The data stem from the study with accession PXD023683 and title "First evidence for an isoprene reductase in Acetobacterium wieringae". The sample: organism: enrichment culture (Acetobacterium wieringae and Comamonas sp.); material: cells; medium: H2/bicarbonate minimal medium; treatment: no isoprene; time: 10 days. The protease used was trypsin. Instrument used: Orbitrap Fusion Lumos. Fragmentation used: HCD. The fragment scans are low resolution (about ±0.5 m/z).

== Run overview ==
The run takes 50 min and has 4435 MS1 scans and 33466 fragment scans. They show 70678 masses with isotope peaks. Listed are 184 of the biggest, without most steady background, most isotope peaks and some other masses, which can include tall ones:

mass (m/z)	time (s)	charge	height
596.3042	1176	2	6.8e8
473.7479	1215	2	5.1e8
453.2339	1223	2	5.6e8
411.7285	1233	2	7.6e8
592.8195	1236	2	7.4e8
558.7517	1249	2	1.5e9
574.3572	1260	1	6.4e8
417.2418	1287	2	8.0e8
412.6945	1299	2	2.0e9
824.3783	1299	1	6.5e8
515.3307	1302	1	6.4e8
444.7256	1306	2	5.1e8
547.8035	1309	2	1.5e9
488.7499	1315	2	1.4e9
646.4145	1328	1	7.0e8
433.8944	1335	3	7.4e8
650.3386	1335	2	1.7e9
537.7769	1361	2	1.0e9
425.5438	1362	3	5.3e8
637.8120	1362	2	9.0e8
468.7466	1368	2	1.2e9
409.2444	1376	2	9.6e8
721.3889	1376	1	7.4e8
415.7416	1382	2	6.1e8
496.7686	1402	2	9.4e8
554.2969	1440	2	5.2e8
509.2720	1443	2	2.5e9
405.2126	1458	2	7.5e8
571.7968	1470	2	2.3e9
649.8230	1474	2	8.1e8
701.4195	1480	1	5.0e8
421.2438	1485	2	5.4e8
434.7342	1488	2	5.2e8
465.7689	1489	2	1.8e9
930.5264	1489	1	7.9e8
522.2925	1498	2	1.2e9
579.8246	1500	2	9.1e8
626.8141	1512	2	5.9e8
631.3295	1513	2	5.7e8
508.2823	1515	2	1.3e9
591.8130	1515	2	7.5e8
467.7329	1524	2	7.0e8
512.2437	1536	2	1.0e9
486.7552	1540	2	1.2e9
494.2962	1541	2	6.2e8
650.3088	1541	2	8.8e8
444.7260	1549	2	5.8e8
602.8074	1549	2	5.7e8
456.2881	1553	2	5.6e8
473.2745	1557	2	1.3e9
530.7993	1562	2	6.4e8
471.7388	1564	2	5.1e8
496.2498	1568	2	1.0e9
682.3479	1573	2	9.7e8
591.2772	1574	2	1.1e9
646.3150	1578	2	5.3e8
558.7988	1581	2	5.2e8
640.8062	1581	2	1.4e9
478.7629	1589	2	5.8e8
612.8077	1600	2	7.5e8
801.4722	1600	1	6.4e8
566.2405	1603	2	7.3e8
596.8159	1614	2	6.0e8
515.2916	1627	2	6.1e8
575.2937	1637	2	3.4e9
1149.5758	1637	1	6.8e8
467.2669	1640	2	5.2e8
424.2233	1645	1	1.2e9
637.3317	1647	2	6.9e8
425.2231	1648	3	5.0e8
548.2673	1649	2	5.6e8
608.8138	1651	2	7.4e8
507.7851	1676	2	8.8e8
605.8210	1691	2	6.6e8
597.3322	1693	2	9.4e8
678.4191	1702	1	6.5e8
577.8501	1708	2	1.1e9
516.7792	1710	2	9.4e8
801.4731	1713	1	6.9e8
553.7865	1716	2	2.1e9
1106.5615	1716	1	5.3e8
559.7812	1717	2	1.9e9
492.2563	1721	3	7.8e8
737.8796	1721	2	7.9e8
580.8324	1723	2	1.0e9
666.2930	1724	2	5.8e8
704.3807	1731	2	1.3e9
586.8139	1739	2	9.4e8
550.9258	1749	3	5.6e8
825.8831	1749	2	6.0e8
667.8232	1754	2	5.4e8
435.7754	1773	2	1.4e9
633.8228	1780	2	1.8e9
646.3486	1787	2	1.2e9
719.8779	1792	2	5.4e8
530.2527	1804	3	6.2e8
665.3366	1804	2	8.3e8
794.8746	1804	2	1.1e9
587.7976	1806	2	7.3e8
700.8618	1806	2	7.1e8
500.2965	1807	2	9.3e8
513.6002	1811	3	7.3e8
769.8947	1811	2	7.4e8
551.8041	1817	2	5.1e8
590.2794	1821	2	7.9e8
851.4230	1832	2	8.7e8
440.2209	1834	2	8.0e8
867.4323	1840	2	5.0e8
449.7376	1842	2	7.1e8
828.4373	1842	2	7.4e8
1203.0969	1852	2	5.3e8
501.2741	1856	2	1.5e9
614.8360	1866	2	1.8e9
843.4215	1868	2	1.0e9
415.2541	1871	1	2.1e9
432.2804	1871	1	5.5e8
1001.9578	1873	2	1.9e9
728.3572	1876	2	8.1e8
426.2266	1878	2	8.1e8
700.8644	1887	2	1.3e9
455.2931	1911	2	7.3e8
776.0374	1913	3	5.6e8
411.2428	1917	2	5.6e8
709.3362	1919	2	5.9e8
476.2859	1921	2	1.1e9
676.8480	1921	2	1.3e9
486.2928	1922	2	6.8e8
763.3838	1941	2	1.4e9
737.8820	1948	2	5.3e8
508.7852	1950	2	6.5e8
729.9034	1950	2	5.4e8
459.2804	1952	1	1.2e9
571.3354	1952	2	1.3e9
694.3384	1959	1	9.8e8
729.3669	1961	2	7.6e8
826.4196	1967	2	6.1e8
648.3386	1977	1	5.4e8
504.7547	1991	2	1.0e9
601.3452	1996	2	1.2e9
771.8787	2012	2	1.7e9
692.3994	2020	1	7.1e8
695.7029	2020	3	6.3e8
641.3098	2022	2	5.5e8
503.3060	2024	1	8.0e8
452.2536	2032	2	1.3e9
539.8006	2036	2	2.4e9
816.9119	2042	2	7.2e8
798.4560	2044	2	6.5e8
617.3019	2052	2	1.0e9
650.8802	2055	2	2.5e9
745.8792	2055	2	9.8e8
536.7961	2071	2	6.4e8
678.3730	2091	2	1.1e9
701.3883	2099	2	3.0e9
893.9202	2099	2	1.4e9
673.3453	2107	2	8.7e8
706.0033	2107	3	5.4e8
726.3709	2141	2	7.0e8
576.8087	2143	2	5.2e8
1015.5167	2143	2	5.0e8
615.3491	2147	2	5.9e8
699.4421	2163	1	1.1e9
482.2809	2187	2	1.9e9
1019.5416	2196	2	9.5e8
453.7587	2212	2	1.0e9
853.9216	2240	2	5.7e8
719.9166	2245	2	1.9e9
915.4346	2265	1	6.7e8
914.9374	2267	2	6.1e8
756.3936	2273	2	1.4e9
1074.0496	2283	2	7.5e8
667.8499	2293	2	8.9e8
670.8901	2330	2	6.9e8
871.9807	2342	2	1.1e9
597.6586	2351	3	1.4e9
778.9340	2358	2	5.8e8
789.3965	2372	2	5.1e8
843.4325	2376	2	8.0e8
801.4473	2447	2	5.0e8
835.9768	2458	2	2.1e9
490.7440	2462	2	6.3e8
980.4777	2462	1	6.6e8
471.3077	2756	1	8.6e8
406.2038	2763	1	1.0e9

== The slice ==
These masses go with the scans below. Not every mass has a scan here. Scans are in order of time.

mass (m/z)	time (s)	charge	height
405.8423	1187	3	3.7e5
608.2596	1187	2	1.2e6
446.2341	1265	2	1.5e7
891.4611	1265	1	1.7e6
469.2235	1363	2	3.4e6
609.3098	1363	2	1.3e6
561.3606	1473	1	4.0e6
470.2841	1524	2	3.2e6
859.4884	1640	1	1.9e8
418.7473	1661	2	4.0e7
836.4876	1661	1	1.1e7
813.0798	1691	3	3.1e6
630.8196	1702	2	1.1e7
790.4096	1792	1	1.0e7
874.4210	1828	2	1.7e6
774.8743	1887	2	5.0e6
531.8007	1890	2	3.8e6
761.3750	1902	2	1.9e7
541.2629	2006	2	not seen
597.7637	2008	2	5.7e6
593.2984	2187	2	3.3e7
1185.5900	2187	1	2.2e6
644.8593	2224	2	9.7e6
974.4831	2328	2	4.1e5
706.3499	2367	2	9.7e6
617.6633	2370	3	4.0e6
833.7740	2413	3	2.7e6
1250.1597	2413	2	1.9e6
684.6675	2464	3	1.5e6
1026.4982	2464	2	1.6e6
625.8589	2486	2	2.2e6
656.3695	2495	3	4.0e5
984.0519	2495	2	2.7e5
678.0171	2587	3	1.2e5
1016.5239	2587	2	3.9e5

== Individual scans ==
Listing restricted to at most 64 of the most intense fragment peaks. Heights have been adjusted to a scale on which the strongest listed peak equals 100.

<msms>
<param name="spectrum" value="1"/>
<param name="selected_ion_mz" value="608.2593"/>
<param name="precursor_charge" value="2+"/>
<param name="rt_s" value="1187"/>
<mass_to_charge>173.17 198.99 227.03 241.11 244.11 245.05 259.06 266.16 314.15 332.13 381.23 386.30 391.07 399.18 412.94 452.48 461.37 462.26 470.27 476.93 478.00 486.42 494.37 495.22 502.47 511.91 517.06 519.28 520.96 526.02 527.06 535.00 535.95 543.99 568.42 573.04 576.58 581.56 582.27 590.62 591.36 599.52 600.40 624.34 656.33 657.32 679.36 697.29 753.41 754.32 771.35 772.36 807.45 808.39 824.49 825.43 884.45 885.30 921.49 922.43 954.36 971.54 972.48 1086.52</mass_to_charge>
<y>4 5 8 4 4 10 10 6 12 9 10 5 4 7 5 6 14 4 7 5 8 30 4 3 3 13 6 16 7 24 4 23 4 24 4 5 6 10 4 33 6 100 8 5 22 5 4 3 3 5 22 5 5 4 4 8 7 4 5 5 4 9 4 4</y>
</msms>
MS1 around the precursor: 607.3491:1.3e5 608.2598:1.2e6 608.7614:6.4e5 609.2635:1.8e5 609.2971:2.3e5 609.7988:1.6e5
Identified fragments: {"y3": 391.07, "y4": 519.28, "y5": 656.33, "y6": 771.35, "y6(2+)": 386.30, "y7": 884.45, "y8": 971.54, "y8(2+)": 486.42, "y9": 1086.52, "y9(2+)": 543.99, "b2": 245.05, "b3": 332.13, "b6": 697.29, "b7": 825.43, "y2-18": 259.06, "y6-18": 753.41, "y6-17": 754.32, "y8-17": 954.36, "b2-18": 227.03, "b3-18": 314.15, "b6-18": 679.36, "b7-18": 807.45, "b8-18": 921.49, "b8-18(2+)": 461.37, "b9(2+) or y9-18(2+)": 535.00, "parent-18(2+)": 599.52, "y5+i": 657.32, "y6+i": 772.36, "y7+i": 885.30, "y8+i": 972.48}
Peptide matches:
  EDSLDHKNEE	0.99

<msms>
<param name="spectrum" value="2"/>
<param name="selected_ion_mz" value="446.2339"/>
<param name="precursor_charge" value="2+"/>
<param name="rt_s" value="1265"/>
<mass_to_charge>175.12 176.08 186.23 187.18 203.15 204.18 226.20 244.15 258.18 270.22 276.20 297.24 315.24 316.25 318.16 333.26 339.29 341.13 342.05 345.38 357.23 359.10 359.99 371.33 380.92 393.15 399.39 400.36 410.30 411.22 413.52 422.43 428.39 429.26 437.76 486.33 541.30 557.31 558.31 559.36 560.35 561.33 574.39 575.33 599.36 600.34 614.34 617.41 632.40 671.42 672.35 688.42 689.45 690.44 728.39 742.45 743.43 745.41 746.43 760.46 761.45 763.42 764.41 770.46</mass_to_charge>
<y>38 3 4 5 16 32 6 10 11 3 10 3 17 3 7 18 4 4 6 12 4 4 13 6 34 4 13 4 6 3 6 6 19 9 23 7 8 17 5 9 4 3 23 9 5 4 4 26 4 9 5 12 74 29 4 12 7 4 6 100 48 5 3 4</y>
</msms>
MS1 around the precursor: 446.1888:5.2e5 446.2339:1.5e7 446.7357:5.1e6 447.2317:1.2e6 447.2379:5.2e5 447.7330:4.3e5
Identified fragments: {"y2": 204.18, "y3": 333.26, "y5": 574.39, "y6": 689.45, "y6(2+)": 345.38, "y7": 760.46, "y7(2+)": 380.92, "b2": 203.15, "b3": 318.16, "b5": 559.36, "b6": 688.42, "b7": 745.41, "y2-18": 186.23, "y2-17": 187.18, "y3-18": 315.24, "y7-18": 742.45, "b5-18": 541.30, "b7-17": 728.39, "a2": 175.12, "y4-18 or b4-18": 428.39, "b6-17 or y6-18": 671.42, "b5+i": 560.35, "y5+i": 575.33, "y6+i": 690.44, "y7+i": 761.45}
Peptide matches:
  MADKIEGK	0.99

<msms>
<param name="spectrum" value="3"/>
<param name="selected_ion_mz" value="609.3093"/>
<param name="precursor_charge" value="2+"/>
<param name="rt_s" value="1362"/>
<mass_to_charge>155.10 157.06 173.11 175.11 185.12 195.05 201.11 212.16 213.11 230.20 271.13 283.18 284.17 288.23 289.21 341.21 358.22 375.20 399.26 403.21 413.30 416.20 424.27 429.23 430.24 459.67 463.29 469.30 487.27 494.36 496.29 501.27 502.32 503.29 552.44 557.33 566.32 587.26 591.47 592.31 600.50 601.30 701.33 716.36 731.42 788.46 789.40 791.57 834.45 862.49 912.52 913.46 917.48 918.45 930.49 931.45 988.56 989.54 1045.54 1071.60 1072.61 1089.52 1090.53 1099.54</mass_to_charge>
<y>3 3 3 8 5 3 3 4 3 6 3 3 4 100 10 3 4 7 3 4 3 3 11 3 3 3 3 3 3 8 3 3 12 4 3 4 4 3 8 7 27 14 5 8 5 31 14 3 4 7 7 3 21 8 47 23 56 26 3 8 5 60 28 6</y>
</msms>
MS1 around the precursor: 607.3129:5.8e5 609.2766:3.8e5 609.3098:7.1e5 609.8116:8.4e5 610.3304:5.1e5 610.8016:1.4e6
Identified fragments: {"y1": 175.11, "y2": 288.23, "y3": 403.21, "y4": 502.32, "y6": 731.42, "y7": 788.46, "y8": 917.48, "y9": 988.56, "y10": 1089.52, "b2": 230.20, "b4": 430.24, "b5": 487.27, "b7": 716.36, "b9": 930.49, "y1-18": 157.06, "y2-17": 271.13, "y10-18": 1071.60, "b2-18": 212.16, "b3-18": 283.18, "b3-17": 284.17, "b4-17": 413.30, "b5-18": 469.30, "b9-18": 912.52, "parent-18(2+)": 600.50, "y4+i": 503.29, "y7+i": 789.40, "y8+i": 918.45, "b9+i": 931.45, "y9+i": 989.54, "y10+i": 1090.53}
Peptide matches:
  KTAEGNDVDIR	0.99

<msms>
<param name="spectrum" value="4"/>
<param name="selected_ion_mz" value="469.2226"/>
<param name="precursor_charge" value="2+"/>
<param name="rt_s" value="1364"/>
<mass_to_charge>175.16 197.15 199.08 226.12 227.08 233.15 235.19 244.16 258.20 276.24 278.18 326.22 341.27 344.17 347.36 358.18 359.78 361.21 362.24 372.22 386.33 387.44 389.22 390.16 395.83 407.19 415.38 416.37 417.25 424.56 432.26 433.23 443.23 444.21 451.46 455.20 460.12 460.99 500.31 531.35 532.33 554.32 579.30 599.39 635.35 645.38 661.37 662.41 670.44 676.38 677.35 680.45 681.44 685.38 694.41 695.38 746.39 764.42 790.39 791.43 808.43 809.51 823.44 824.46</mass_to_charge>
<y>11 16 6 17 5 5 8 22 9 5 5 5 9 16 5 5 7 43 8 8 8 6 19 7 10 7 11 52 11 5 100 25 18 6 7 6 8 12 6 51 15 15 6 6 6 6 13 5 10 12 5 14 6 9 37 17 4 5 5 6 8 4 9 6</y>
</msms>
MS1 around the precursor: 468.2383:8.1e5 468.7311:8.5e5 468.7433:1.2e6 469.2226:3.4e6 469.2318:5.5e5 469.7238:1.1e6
Identified fragments: {"y1": 175.16, "y3": 361.21, "y4": 432.26, "y5": 531.35, "y6": 694.41, "y7": 808.43, "b2": 244.16, "b3": 407.19, "y3-17": 344.17, "y6-18": 676.38, "y7-18": 790.39, "y7-17": 791.43, "b2-18": 226.12, "b3-18": 389.22, "b7-17": 746.39, "y3+i": 362.24, "y4+i": 433.23, "y5+i": 532.33, "y6+i": 695.38, "y7+i": 809.51}
Peptide matches:
  ENYVAGER	0.99

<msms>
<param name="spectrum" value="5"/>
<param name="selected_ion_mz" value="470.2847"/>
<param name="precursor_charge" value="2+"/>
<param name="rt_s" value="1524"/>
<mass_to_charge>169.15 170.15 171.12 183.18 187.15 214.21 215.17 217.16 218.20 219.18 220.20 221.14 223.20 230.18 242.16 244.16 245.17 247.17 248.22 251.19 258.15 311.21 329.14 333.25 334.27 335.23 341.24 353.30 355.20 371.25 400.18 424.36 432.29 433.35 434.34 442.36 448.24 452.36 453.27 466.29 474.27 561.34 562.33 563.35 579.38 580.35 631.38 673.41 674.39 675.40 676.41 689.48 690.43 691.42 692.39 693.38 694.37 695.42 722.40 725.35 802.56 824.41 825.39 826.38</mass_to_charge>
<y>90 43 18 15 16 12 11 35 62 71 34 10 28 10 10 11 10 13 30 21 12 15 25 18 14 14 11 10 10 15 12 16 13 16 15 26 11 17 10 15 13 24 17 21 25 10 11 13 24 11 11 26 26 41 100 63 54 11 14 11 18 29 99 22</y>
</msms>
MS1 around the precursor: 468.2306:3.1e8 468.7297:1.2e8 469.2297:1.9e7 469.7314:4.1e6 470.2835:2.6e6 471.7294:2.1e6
Identified fragments: {"y2": 248.22, "y4": 474.27, "y6": 689.48, "y7": 802.56, "b2": 251.19, "b4": 466.29, "b5": 579.38, "b6": 692.39, "y2-18": 230.18, "b4-18": 448.24, "b5-18": 561.34, "a2": 223.20, "b5+i": 580.35}
Peptide matches:
  HINTIITK	0.95

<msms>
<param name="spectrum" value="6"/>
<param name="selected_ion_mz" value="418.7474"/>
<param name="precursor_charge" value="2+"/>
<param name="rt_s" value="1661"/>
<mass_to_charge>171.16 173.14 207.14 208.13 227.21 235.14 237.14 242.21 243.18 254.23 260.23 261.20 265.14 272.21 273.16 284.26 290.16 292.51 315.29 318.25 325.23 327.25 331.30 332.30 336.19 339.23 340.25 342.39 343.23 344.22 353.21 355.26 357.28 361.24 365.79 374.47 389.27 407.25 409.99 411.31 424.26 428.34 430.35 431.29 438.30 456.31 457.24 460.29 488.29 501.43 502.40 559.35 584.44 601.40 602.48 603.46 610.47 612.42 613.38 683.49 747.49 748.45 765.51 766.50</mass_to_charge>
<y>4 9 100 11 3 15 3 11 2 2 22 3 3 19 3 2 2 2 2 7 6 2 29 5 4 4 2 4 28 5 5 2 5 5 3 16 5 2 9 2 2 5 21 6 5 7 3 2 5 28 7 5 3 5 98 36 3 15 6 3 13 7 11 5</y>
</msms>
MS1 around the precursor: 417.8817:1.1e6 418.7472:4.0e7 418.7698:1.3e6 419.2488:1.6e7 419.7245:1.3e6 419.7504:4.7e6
Identified fragments: {"y2": 260.23, "y3": 331.30, "y4": 430.35, "y5": 501.43, "y6": 602.48, "y7": 765.51, "b2": 235.14, "b3": 336.19, "b4": 407.25, "y2-18": 242.21, "y6-18": 584.44, "y7-18": 747.49, "y7-18(2+)": 374.47, "b3-18": 318.25, "b4-18": 389.27, "b5-18": 488.29, "b6-18": 559.35, "a2": 207.14, "parent-18(2+)": 409.99, "y4+i": 431.29, "y5+i": 502.40, "y6+i": 603.46, "y7+i": 766.50}
Peptide matches:
  AYTAVALK	0.99

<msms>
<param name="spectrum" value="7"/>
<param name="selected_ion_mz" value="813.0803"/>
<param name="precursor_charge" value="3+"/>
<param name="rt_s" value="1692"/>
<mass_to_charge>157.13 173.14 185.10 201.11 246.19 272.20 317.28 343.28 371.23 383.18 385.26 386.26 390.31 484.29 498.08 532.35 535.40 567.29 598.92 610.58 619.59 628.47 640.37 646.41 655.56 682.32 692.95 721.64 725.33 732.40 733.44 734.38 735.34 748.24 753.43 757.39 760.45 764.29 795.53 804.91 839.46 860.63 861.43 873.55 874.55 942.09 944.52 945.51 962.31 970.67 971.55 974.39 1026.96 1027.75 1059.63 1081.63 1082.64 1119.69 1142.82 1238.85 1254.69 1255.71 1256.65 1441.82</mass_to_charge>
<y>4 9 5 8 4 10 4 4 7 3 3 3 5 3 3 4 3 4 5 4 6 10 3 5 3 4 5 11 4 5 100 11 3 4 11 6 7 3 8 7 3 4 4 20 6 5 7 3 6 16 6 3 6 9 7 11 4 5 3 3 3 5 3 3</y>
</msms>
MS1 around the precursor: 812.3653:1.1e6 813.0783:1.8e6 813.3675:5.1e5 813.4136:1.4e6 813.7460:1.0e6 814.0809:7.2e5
Identified fragments: {"y2": 246.19, "y4": 390.31, "y9": 974.39, "y17(2+)": 860.63, "y18(2+)": 942.09, "y19(2+)": 970.67, "y20(2+)": 1026.96, "b2": 201.11, "b3": 272.20, "b4": 385.26, "b13": 1255.71, "b8-18": 757.39, "a2": 173.14, "b13(2+) or y18(3+)": 628.47, "b13+i": 1256.65}
Peptide matches:
  TVAIIGYGSQGHAHAQNLNDSGVK	0.98

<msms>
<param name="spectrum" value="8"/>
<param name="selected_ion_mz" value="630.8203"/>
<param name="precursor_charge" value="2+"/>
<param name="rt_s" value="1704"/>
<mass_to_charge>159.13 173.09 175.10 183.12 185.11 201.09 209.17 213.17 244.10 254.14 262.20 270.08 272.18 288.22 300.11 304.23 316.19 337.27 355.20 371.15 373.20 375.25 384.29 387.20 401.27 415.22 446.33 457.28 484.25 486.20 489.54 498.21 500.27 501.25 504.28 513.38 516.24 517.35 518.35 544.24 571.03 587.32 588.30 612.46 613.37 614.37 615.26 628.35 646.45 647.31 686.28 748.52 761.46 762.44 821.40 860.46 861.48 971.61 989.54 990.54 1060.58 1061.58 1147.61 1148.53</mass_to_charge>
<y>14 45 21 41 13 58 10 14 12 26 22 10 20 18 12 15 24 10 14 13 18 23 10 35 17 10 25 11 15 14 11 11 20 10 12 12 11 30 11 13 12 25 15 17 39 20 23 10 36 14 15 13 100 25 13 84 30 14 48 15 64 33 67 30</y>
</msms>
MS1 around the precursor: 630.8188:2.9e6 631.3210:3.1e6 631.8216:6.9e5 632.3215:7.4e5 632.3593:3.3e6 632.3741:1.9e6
Identified fragments: {"y2": 262.20, "y3": 375.25, "y4": 446.33, "y5": 517.35, "y6": 646.45, "y7": 761.46, "y8": 860.46, "y9": 989.54, "y10": 1060.58, "y11": 1147.61, "b2": 201.09, "b3": 272.18, "b4": 401.27, "b5": 500.27, "b6": 615.26, "y6-18": 628.35, "b2-18": 183.12, "b3-18": 254.14, "a2": 173.09, "a4": 373.20, "a6": 587.32, "y2-18 or a3": 244.10, "y5+i": 518.35, "y6+i": 647.31, "y7+i": 762.44, "y8+i": 861.48, "y9+i": 990.54, "y10+i": 1061.58, "y11+i": 1148.53}
Peptide matches:
  LSAEVDEAAIDK	0.99

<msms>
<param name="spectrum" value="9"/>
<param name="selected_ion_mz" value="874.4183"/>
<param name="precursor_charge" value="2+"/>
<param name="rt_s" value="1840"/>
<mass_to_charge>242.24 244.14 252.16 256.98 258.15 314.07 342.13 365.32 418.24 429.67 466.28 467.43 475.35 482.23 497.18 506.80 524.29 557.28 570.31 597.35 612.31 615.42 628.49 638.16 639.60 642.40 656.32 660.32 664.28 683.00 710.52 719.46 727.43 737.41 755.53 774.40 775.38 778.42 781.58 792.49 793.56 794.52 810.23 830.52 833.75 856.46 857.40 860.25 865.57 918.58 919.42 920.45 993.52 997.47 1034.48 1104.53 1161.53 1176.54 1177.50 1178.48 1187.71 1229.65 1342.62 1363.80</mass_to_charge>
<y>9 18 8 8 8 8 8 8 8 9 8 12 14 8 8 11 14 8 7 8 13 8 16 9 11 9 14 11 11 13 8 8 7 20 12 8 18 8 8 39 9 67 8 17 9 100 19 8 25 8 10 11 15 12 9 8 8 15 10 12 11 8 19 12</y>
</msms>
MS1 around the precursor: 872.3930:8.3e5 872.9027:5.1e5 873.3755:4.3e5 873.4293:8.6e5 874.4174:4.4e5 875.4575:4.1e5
Identified fragments: {"y4": 475.35, "y7": 865.57, "y8": 993.52, "y10": 1229.65, "y10(2+)": 615.42, "y13(2+)": 810.23, "b5": 656.32, "b8": 997.47, "y5-18": 570.31, "b6-18": 737.41, "b11-18": 1342.62, "b13-18(2+)": 792.49, "a6": 727.43}
Peptide matches:
  EEMEHVQNYLSIQK	0.99

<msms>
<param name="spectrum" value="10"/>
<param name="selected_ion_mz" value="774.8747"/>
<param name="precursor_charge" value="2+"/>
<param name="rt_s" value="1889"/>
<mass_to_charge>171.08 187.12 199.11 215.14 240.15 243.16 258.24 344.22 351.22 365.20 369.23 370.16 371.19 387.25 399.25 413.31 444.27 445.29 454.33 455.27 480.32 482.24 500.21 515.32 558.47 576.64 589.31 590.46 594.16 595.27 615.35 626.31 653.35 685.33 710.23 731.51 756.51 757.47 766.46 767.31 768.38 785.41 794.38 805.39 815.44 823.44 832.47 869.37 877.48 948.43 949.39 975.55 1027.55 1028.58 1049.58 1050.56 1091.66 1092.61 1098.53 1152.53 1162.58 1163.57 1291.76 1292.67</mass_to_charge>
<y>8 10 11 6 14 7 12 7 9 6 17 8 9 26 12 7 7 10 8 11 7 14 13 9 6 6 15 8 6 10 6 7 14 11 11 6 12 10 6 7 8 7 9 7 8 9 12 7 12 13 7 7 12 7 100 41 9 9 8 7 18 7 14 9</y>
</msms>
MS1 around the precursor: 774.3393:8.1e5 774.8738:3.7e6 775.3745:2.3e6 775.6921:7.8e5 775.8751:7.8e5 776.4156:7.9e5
Identified fragments: {"y3": 365.20, "y4": 480.32, "y5": 595.27, "y7": 823.44, "y9": 1049.58, "y10": 1162.58, "y11": 1291.76, "b2": 258.24, "b3": 387.25, "b4": 500.21, "y7-18": 805.39, "b2-18": 240.15, "b3-18": 369.23, "b4-18": 482.24, "y6 or y12(2+)": 710.23, "y9+i": 1050.56, "y10+i": 1163.57, "y11+i": 1292.67}
Peptide matches:
  EKELPELDDDFAK	0.99

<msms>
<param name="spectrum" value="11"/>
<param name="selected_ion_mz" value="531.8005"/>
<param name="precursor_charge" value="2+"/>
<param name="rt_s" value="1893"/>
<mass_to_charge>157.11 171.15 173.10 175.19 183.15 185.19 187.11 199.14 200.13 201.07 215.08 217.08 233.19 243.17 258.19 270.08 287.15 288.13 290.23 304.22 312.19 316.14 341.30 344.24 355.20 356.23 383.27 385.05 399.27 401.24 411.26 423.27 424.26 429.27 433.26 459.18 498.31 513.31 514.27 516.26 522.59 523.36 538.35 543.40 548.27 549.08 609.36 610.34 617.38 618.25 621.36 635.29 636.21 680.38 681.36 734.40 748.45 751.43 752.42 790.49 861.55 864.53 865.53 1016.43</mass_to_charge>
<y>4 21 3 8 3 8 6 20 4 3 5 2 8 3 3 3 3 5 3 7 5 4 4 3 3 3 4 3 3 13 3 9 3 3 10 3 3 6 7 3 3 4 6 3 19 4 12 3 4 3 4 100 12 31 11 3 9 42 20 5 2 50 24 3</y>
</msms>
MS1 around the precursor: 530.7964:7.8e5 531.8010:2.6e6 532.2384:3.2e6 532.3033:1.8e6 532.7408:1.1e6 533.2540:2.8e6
Identified fragments: {"y1": 175.19, "y3": 423.27, "y4": 538.35, "y5": 609.36, "y6": 680.38, "y7": 751.43, "y8": 864.53, "b2": 199.14, "b3": 312.19, "b4": 383.27, "y2-18": 304.22, "y7-17": 734.40, "a2": 171.15, "y3+i": 424.26, "y5+i": 610.34, "y6+i": 681.36, "y7+i": 752.42, "y8+i": 865.53}
Peptide matches:
  VVIAAADTFR	0.99

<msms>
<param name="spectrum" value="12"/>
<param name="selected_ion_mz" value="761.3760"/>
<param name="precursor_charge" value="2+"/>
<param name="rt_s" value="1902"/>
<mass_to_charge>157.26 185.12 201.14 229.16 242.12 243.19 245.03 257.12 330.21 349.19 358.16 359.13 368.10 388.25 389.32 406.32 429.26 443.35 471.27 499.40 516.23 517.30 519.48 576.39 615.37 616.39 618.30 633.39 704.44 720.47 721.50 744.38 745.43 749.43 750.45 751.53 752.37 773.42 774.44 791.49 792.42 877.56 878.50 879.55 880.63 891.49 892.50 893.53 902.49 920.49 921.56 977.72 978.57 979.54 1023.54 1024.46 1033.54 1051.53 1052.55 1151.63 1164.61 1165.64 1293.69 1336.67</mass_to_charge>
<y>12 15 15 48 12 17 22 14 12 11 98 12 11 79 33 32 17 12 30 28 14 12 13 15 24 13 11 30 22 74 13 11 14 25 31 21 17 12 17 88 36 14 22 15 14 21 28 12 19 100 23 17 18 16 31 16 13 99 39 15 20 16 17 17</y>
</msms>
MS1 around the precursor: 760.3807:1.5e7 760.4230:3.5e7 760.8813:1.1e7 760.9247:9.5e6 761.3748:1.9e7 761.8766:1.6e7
Identified fragments: {"y3": 349.19, "y4": 406.32, "y5": 519.48, "y6": 576.39, "y7": 633.39, "y8": 720.47, "y9": 791.49, "y10": 920.49, "y11": 1051.53, "y12": 1164.61, "y13": 1293.69, "b2": 229.16, "b3": 358.16, "b4": 471.27, "y4-18": 388.25, "y7-18": 615.37, "y9-18": 773.42, "y10-18": 902.49, "y11-18": 1033.54, "a2": 201.14, "a3": 330.21, "a4": 443.35, "y9-17 or a7": 774.44, "b3+i": 359.13, "y8+i": 721.50, "y9+i": 792.42, "y10+i": 921.56, "y11+i": 1052.55, "y12+i": 1165.64}
Peptide matches:
  LDELMEASGGIGTTK	0.99

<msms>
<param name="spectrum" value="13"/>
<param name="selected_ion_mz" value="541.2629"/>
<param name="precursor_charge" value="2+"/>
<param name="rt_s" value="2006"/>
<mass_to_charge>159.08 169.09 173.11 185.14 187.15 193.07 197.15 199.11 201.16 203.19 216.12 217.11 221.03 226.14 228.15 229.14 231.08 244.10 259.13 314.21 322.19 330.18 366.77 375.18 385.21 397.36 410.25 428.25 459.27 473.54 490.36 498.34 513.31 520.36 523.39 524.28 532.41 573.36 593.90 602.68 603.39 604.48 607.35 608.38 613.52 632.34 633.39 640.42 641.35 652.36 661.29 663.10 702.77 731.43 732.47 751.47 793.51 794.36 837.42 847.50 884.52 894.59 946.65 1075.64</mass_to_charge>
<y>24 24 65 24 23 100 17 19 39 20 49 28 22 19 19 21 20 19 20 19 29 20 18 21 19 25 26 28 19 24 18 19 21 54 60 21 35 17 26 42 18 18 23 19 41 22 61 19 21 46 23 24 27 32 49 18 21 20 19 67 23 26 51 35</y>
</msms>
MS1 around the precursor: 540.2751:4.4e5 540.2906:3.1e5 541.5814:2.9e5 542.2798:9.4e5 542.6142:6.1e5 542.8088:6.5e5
Identified fragments: -
Peptide matches: no peptide assigned

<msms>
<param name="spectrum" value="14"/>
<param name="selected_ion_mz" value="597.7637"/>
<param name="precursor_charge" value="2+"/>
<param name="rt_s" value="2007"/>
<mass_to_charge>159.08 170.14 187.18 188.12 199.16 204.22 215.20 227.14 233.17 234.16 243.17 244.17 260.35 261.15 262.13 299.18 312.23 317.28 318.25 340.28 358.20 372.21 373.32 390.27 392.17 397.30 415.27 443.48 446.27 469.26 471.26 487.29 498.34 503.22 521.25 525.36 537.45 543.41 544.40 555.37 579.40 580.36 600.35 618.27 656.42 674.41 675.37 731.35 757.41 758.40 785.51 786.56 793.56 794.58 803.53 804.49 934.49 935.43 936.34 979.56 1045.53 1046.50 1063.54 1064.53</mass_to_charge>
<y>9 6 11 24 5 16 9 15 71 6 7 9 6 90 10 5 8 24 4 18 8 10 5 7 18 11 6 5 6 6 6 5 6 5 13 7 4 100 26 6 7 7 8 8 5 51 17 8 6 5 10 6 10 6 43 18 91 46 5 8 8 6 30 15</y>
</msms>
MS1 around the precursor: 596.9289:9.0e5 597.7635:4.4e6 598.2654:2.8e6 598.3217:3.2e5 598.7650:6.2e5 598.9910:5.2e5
Identified fragments: {"y2": 204.22, "y3": 317.28, "y4": 446.27, "y5": 543.41, "y6": 674.41, "y7": 803.53, "y8": 934.49, "y9": 1063.54, "b2": 261.15, "b3": 392.17, "b4": 521.25, "y2-17": 187.18, "y3-18": 299.18, "y5-18": 525.36, "y6-18": 656.42, "y7-18": 785.51, "y9-18": 1045.53, "b2-18": 243.17, "b2-17": 244.17, "b4-18": 503.22, "b6-18": 731.35, "a2": 233.17, "y5+i": 544.40, "y6+i": 675.37, "y7-18+i": 786.56, "y7+i": 804.49, "y8+i": 935.43, "y9+i": 1064.53}
Peptide matches:
  MEMEMPEIGK	0.99

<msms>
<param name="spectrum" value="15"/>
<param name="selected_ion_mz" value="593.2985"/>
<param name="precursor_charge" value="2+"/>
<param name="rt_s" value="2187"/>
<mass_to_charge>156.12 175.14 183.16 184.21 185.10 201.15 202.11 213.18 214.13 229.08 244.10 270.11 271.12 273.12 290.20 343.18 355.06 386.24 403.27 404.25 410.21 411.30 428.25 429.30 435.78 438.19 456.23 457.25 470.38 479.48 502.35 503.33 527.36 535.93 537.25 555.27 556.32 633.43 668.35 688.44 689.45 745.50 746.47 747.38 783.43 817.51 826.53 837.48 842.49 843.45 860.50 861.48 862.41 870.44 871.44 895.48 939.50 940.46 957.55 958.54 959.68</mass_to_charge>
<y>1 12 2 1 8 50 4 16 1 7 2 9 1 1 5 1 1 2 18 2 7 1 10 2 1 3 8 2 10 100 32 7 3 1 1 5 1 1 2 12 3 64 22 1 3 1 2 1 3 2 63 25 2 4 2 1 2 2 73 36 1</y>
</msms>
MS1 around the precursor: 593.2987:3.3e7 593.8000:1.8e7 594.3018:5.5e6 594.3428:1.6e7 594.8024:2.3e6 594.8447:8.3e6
Identified fragments: {"y1": 175.14, "y2": 290.20, "y3": 403.27, "y4": 502.35, "y5": 688.44, "y6": 745.50, "y7": 860.50, "y8": 957.55, "y8(2+)": 479.48, "b2": 229.08, "b7": 783.43, "y7-18": 842.49, "y8-18": 939.50, "y8-17": 940.46, "a2": 201.15, "y3+i": 404.25, "y4+i": 503.33, "y5+i": 689.45, "y6+i": 746.47, "y7+i": 861.48, "y8+i": 958.54}
Peptide matches:
  DLPDGWVIDR	0.99

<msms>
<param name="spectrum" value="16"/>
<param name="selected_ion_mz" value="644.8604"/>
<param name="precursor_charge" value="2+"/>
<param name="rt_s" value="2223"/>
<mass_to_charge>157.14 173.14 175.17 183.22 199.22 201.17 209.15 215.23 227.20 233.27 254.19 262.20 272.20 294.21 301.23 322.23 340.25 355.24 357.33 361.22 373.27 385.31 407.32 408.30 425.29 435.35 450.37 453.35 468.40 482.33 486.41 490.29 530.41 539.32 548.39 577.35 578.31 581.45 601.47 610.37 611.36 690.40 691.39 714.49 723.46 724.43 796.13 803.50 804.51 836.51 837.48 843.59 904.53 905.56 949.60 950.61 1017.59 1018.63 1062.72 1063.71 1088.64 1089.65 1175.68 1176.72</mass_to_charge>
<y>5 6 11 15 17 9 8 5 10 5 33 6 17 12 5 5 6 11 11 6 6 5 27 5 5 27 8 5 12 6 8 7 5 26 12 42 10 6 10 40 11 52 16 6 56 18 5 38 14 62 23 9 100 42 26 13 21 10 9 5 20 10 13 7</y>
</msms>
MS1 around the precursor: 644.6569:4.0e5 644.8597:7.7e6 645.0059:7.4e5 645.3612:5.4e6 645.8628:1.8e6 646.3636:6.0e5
Identified fragments: {"y1": 175.17, "y3": 361.22, "y4": 490.29, "y5": 577.35, "y6": 690.40, "y7": 803.50, "y8": 904.53, "y9": 1017.59, "y10": 1088.64, "y11": 1175.68, "b2": 201.17, "b3": 272.20, "b4": 385.31, "b5": 486.41, "y1-18": 157.14, "b2-18": 183.22, "b3-18": 254.19, "b5-18": 468.40, "b6-18": 581.45, "a2": 173.14, "a4": 357.33, "y5+i": 578.31, "y6+i": 691.39, "y7+i": 804.51, "y8+i": 905.56, "y9+i": 1018.63, "y10+i": 1089.65, "y11+i": 1176.72}
Peptide matches:
  LSAITLISEADR	0.99

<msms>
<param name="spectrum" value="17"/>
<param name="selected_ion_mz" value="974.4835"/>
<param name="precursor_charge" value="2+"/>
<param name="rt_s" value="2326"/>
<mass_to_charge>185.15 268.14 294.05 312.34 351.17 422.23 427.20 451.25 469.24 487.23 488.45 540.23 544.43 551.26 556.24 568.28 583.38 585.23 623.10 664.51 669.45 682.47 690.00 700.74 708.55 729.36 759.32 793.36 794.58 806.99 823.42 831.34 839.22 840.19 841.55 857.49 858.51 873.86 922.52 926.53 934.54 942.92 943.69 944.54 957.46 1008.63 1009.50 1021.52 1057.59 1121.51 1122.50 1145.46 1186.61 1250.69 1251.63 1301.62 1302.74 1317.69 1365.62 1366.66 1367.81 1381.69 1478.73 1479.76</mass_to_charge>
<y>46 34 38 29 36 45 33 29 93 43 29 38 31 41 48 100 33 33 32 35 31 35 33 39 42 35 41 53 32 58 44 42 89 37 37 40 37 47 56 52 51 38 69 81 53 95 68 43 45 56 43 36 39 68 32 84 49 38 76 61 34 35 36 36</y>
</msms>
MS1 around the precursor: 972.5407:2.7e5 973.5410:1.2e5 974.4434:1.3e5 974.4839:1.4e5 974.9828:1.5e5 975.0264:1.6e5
Identified fragments: {"y2": 294.05, "y3": 351.17, "y4": 422.23, "y5": 551.26, "y7": 793.36, "y9": 1008.63, "y10": 1121.51, "y11": 1250.69, "y12": 1365.62, "y13": 1478.73, "b2": 185.15, "b6": 583.38, "b9-18": 922.52, "y9+i": 1009.50, "y10+i": 1122.50, "y11+i": 1251.63, "y12+i": 1366.66, "y13+i": 1479.76}
Peptide matches:
  ALSPTIDEISQELEAGM[Oxidation]K	0.99

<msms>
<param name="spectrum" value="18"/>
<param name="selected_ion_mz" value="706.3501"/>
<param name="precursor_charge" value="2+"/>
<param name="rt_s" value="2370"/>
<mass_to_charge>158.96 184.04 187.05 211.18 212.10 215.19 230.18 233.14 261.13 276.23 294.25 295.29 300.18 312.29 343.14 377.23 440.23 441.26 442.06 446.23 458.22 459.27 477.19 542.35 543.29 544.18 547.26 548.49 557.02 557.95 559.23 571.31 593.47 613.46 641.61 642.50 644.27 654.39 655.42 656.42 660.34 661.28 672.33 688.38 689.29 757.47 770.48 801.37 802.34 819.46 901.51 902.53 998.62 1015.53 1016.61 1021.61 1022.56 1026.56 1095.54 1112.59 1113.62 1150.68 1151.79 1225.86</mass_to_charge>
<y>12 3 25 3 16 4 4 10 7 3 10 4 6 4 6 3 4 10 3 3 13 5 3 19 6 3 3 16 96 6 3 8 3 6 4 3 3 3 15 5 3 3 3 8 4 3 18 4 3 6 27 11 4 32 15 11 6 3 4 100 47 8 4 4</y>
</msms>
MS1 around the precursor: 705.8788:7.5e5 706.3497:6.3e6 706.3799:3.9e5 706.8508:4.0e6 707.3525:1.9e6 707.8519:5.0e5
Identified fragments: {"y2": 294.25, "y3": 441.26, "y4": 542.35, "y5": 655.42, "y6": 770.48, "y7": 901.51, "y8": 1015.53, "y9": 1112.59, "y9(2+)": 557.02, "y10(2+)": 613.46, "b2": 187.05, "b3": 300.18, "b7": 757.47, "y2-18": 276.23, "y9-17": 1095.54, "y3+i": 442.06, "y4+i": 543.29, "y5+i": 656.42, "y7+i": 902.53, "y8+i": 1016.61, "y9+i": 1113.62}
Peptide matches:
  GEIPNMDITFFK	0.99

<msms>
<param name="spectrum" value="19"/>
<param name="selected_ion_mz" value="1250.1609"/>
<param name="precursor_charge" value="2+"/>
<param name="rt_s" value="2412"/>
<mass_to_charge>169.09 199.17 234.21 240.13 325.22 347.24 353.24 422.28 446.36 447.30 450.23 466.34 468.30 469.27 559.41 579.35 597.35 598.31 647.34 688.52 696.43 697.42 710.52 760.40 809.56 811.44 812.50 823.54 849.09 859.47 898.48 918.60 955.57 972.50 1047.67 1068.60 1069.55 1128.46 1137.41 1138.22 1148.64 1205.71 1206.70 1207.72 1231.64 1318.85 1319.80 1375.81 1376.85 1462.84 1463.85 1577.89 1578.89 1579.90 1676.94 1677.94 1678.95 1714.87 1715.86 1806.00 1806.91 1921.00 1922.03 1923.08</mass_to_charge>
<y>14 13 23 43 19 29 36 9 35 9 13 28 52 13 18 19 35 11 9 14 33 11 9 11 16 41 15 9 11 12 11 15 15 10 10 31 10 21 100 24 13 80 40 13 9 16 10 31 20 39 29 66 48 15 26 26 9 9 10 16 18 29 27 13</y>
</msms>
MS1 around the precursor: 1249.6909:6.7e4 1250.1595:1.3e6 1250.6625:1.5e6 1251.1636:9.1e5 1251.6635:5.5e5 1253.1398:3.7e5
Identified fragments: {"y2": 234.21, "y3": 347.24, "y4": 446.36, "y5": 559.41, "y6": 688.52, "y8": 918.60, "y9": 1047.67, "y10": 1148.64, "y11": 1205.71, "y12": 1318.85, "y13": 1375.81, "y14": 1462.84, "y15": 1577.89, "y16": 1676.94, "y17": 1806.00, "y18": 1921.00, "y22(2+)": 1137.41, "b5": 466.34, "b6": 579.35, "b8": 823.54, "a2": 199.17, "y4+i": 447.30, "y11+i": 1206.70, "y12+i": 1319.80, "y13+i": 1376.85, "y14+i": 1463.85, "y15+i": 1578.89, "y16+i": 1677.94, "y17+i": 1806.91, "y18+i": 1922.03}
Peptide matches:
  LIPAALDEVDSGIGTETEEIVISK	0.99

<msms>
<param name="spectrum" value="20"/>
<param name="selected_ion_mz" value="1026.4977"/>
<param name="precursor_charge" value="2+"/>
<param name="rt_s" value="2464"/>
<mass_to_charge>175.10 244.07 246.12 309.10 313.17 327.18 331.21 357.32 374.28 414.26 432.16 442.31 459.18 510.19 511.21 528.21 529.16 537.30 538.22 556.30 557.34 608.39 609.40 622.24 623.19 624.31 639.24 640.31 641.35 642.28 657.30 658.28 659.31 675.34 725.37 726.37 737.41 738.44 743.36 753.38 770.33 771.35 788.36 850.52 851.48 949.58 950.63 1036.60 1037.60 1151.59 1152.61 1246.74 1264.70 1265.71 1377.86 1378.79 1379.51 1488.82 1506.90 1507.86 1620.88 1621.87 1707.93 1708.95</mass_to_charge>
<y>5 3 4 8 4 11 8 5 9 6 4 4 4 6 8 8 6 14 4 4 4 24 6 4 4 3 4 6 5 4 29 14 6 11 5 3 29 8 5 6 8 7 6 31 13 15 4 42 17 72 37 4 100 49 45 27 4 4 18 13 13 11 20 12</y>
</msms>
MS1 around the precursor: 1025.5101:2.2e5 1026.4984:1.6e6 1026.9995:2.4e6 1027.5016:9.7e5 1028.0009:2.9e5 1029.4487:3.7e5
Identified fragments: {"y1": 175.10, "y2": 246.12, "y3": 374.28, "y4": 537.30, "y5": 608.39, "y6": 737.41, "y7": 850.52, "y8": 949.58, "y9": 1036.60, "y10": 1151.59, "y11": 1264.70, "y12": 1377.86, "y13": 1506.90, "y14": 1620.88, "y15": 1707.93, "b4": 432.16, "b6": 675.34, "b7": 788.36, "y3-17": 357.32, "y11-18": 1246.74, "y13-18": 1488.82, "b3-18": 327.18, "b4-18": 414.26, "b5-18": 528.21, "b6-18": 657.30, "b7-18": 770.33, "y4+i": 538.22, "y5+i": 609.40, "y6+i": 738.44, "y7+i": 851.48, "y8+i": 950.63, "y9+i": 1037.60, "y10+i": 1152.61, "y11+i": 1265.71, "y12+i": 1378.79, "y13+i": 1507.86, "y14+i": 1621.87, "y15+i": 1708.95}
Peptide matches:
  ESQSNEIIDSVIEAYQAR	0.99

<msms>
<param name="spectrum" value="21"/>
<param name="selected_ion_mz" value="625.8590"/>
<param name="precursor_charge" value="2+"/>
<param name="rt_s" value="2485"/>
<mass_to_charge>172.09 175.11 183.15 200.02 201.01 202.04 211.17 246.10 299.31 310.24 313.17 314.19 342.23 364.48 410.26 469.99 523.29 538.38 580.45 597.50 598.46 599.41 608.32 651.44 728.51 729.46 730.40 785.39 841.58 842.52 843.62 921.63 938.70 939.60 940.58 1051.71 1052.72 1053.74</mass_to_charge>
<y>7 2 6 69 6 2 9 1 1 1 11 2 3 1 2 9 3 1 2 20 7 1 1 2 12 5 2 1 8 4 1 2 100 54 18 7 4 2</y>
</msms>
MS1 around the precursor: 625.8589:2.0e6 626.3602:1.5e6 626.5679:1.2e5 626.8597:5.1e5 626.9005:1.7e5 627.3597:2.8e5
Identified fragments: -
Peptide matches: no confident match

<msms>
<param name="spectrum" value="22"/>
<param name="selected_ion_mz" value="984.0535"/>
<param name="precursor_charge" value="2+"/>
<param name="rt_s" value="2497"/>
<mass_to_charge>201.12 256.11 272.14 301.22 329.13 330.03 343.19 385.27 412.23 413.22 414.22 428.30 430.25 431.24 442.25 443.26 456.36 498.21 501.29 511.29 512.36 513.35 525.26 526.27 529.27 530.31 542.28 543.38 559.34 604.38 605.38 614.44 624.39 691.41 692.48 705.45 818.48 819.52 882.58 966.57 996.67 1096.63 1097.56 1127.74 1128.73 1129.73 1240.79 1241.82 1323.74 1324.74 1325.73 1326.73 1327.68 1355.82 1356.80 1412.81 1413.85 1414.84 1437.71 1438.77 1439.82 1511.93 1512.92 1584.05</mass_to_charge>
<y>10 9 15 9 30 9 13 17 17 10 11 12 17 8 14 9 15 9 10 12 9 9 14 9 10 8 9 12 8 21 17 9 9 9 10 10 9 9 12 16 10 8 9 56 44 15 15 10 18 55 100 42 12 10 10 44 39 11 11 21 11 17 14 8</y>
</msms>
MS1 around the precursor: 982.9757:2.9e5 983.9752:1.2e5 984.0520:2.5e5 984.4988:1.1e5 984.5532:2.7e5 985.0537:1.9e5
Identified fragments: {"y3": 329.13, "y4": 428.30, "y5": 542.28, "y6": 705.45, "y7": 818.48, "y10": 1127.74, "y11": 1240.79, "y12": 1355.82, "y13": 1412.81, "y14": 1511.93, "b3": 256.11, "b4": 385.27, "b5": 456.36, "y5-17": 525.26, "y10+i": 1128.73, "y11+i": 1241.82, "y12+i": 1356.80, "y13+i": 1413.85, "y14+i": 1512.92}
Peptide matches:
  AIAEAVGDLPIVLYNVPGR	0.99

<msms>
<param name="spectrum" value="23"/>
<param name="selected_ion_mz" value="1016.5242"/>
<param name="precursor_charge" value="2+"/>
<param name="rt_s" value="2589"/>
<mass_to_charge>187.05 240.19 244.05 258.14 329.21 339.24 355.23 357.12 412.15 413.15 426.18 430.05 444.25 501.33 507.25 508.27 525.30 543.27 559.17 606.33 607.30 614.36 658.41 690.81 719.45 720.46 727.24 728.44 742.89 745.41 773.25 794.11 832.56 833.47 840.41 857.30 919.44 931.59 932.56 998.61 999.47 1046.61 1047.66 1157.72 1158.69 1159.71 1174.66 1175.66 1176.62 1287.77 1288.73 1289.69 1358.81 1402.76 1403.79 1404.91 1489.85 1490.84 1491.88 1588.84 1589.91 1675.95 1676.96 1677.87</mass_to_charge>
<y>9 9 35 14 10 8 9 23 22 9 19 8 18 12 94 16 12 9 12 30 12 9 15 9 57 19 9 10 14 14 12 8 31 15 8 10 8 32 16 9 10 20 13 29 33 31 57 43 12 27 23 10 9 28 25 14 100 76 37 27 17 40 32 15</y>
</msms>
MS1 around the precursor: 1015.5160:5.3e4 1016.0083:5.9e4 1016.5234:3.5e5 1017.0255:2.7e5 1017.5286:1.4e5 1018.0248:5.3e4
Identified fragments: {"y5": 507.25, "y6": 606.33, "y7": 719.45, "y8": 832.56, "y9": 931.59, "y10": 1046.61, "y11": 1174.66, "y12": 1287.77, "y13": 1402.76, "y14": 1489.85, "y15": 1588.84, "y16": 1675.95, "b2": 187.05, "b3": 244.05, "b4": 357.12, "b5": 444.25, "b6": 543.27, "b8": 745.41, "y11-17": 1157.72, "b4-18": 339.24, "b5-18": 426.18, "b6-18": 525.30, "b8-18": 727.24, "b9-18": 840.41, "a4": 329.21, "y5+i": 508.27, "y6+i": 607.30, "y7+i": 720.46, "y8+i": 833.47, "y9+i": 932.56, "y10+i": 1047.66, "y11+i": 1175.66, "y12+i": 1288.73, "y13+i": 1403.79, "y14+i": 1490.84, "y15+i": 1589.91, "y16+i": 1676.96}
Peptide matches:
  DAGLSVSDIQDVILVGGMSR	0.99

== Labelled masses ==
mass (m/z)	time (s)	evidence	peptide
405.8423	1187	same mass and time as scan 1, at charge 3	EDSLDHKNEE
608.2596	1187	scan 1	EDSLDHKNEE
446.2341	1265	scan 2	MADKIEGK
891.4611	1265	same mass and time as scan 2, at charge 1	MADKIEGK
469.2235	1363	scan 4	ENYVAGER
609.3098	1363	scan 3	KTAEGNDVDIR
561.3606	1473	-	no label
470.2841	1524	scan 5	HINTIITK
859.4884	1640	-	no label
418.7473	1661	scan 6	AYTAVALK
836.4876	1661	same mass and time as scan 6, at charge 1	AYTAVALK
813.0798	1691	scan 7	TVAIIGYGSQGHAHAQNLNDSGVK
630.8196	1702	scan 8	LSAEVDEAAIDK
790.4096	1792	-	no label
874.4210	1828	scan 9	EEMEHVQNYLSIQK
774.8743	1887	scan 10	EKELPELDDDFAK
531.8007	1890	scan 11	VVIAAADTFR
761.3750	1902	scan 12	LDELMEASGGIGTTK
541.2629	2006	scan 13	no label
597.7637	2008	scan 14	MEMEMPEIGK
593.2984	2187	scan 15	DLPDGWVIDR
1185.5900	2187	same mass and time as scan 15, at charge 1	DLPDGWVIDR
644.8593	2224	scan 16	LSAITLISEADR
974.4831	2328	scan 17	ALSPTIDEISQELEAGM[Oxidation]K
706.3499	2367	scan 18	GEIPNMDITFFK
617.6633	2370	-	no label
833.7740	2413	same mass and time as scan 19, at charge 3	LIPAALDEVDSGIGTETEEIVISK
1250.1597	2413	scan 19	LIPAALDEVDSGIGTETEEIVISK
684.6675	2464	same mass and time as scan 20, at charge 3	ESQSNEIIDSVIEAYQAR
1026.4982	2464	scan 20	ESQSNEIIDSVIEAYQAR
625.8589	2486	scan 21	no label
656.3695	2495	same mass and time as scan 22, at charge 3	AIAEAVGDLPIVLYNVPGR
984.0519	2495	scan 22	AIAEAVGDLPIVLYNVPGR
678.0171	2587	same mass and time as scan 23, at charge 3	DAGLSVSDIQDVILVGGMSR
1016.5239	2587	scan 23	DAGLSVSDIQDVILVGGMSR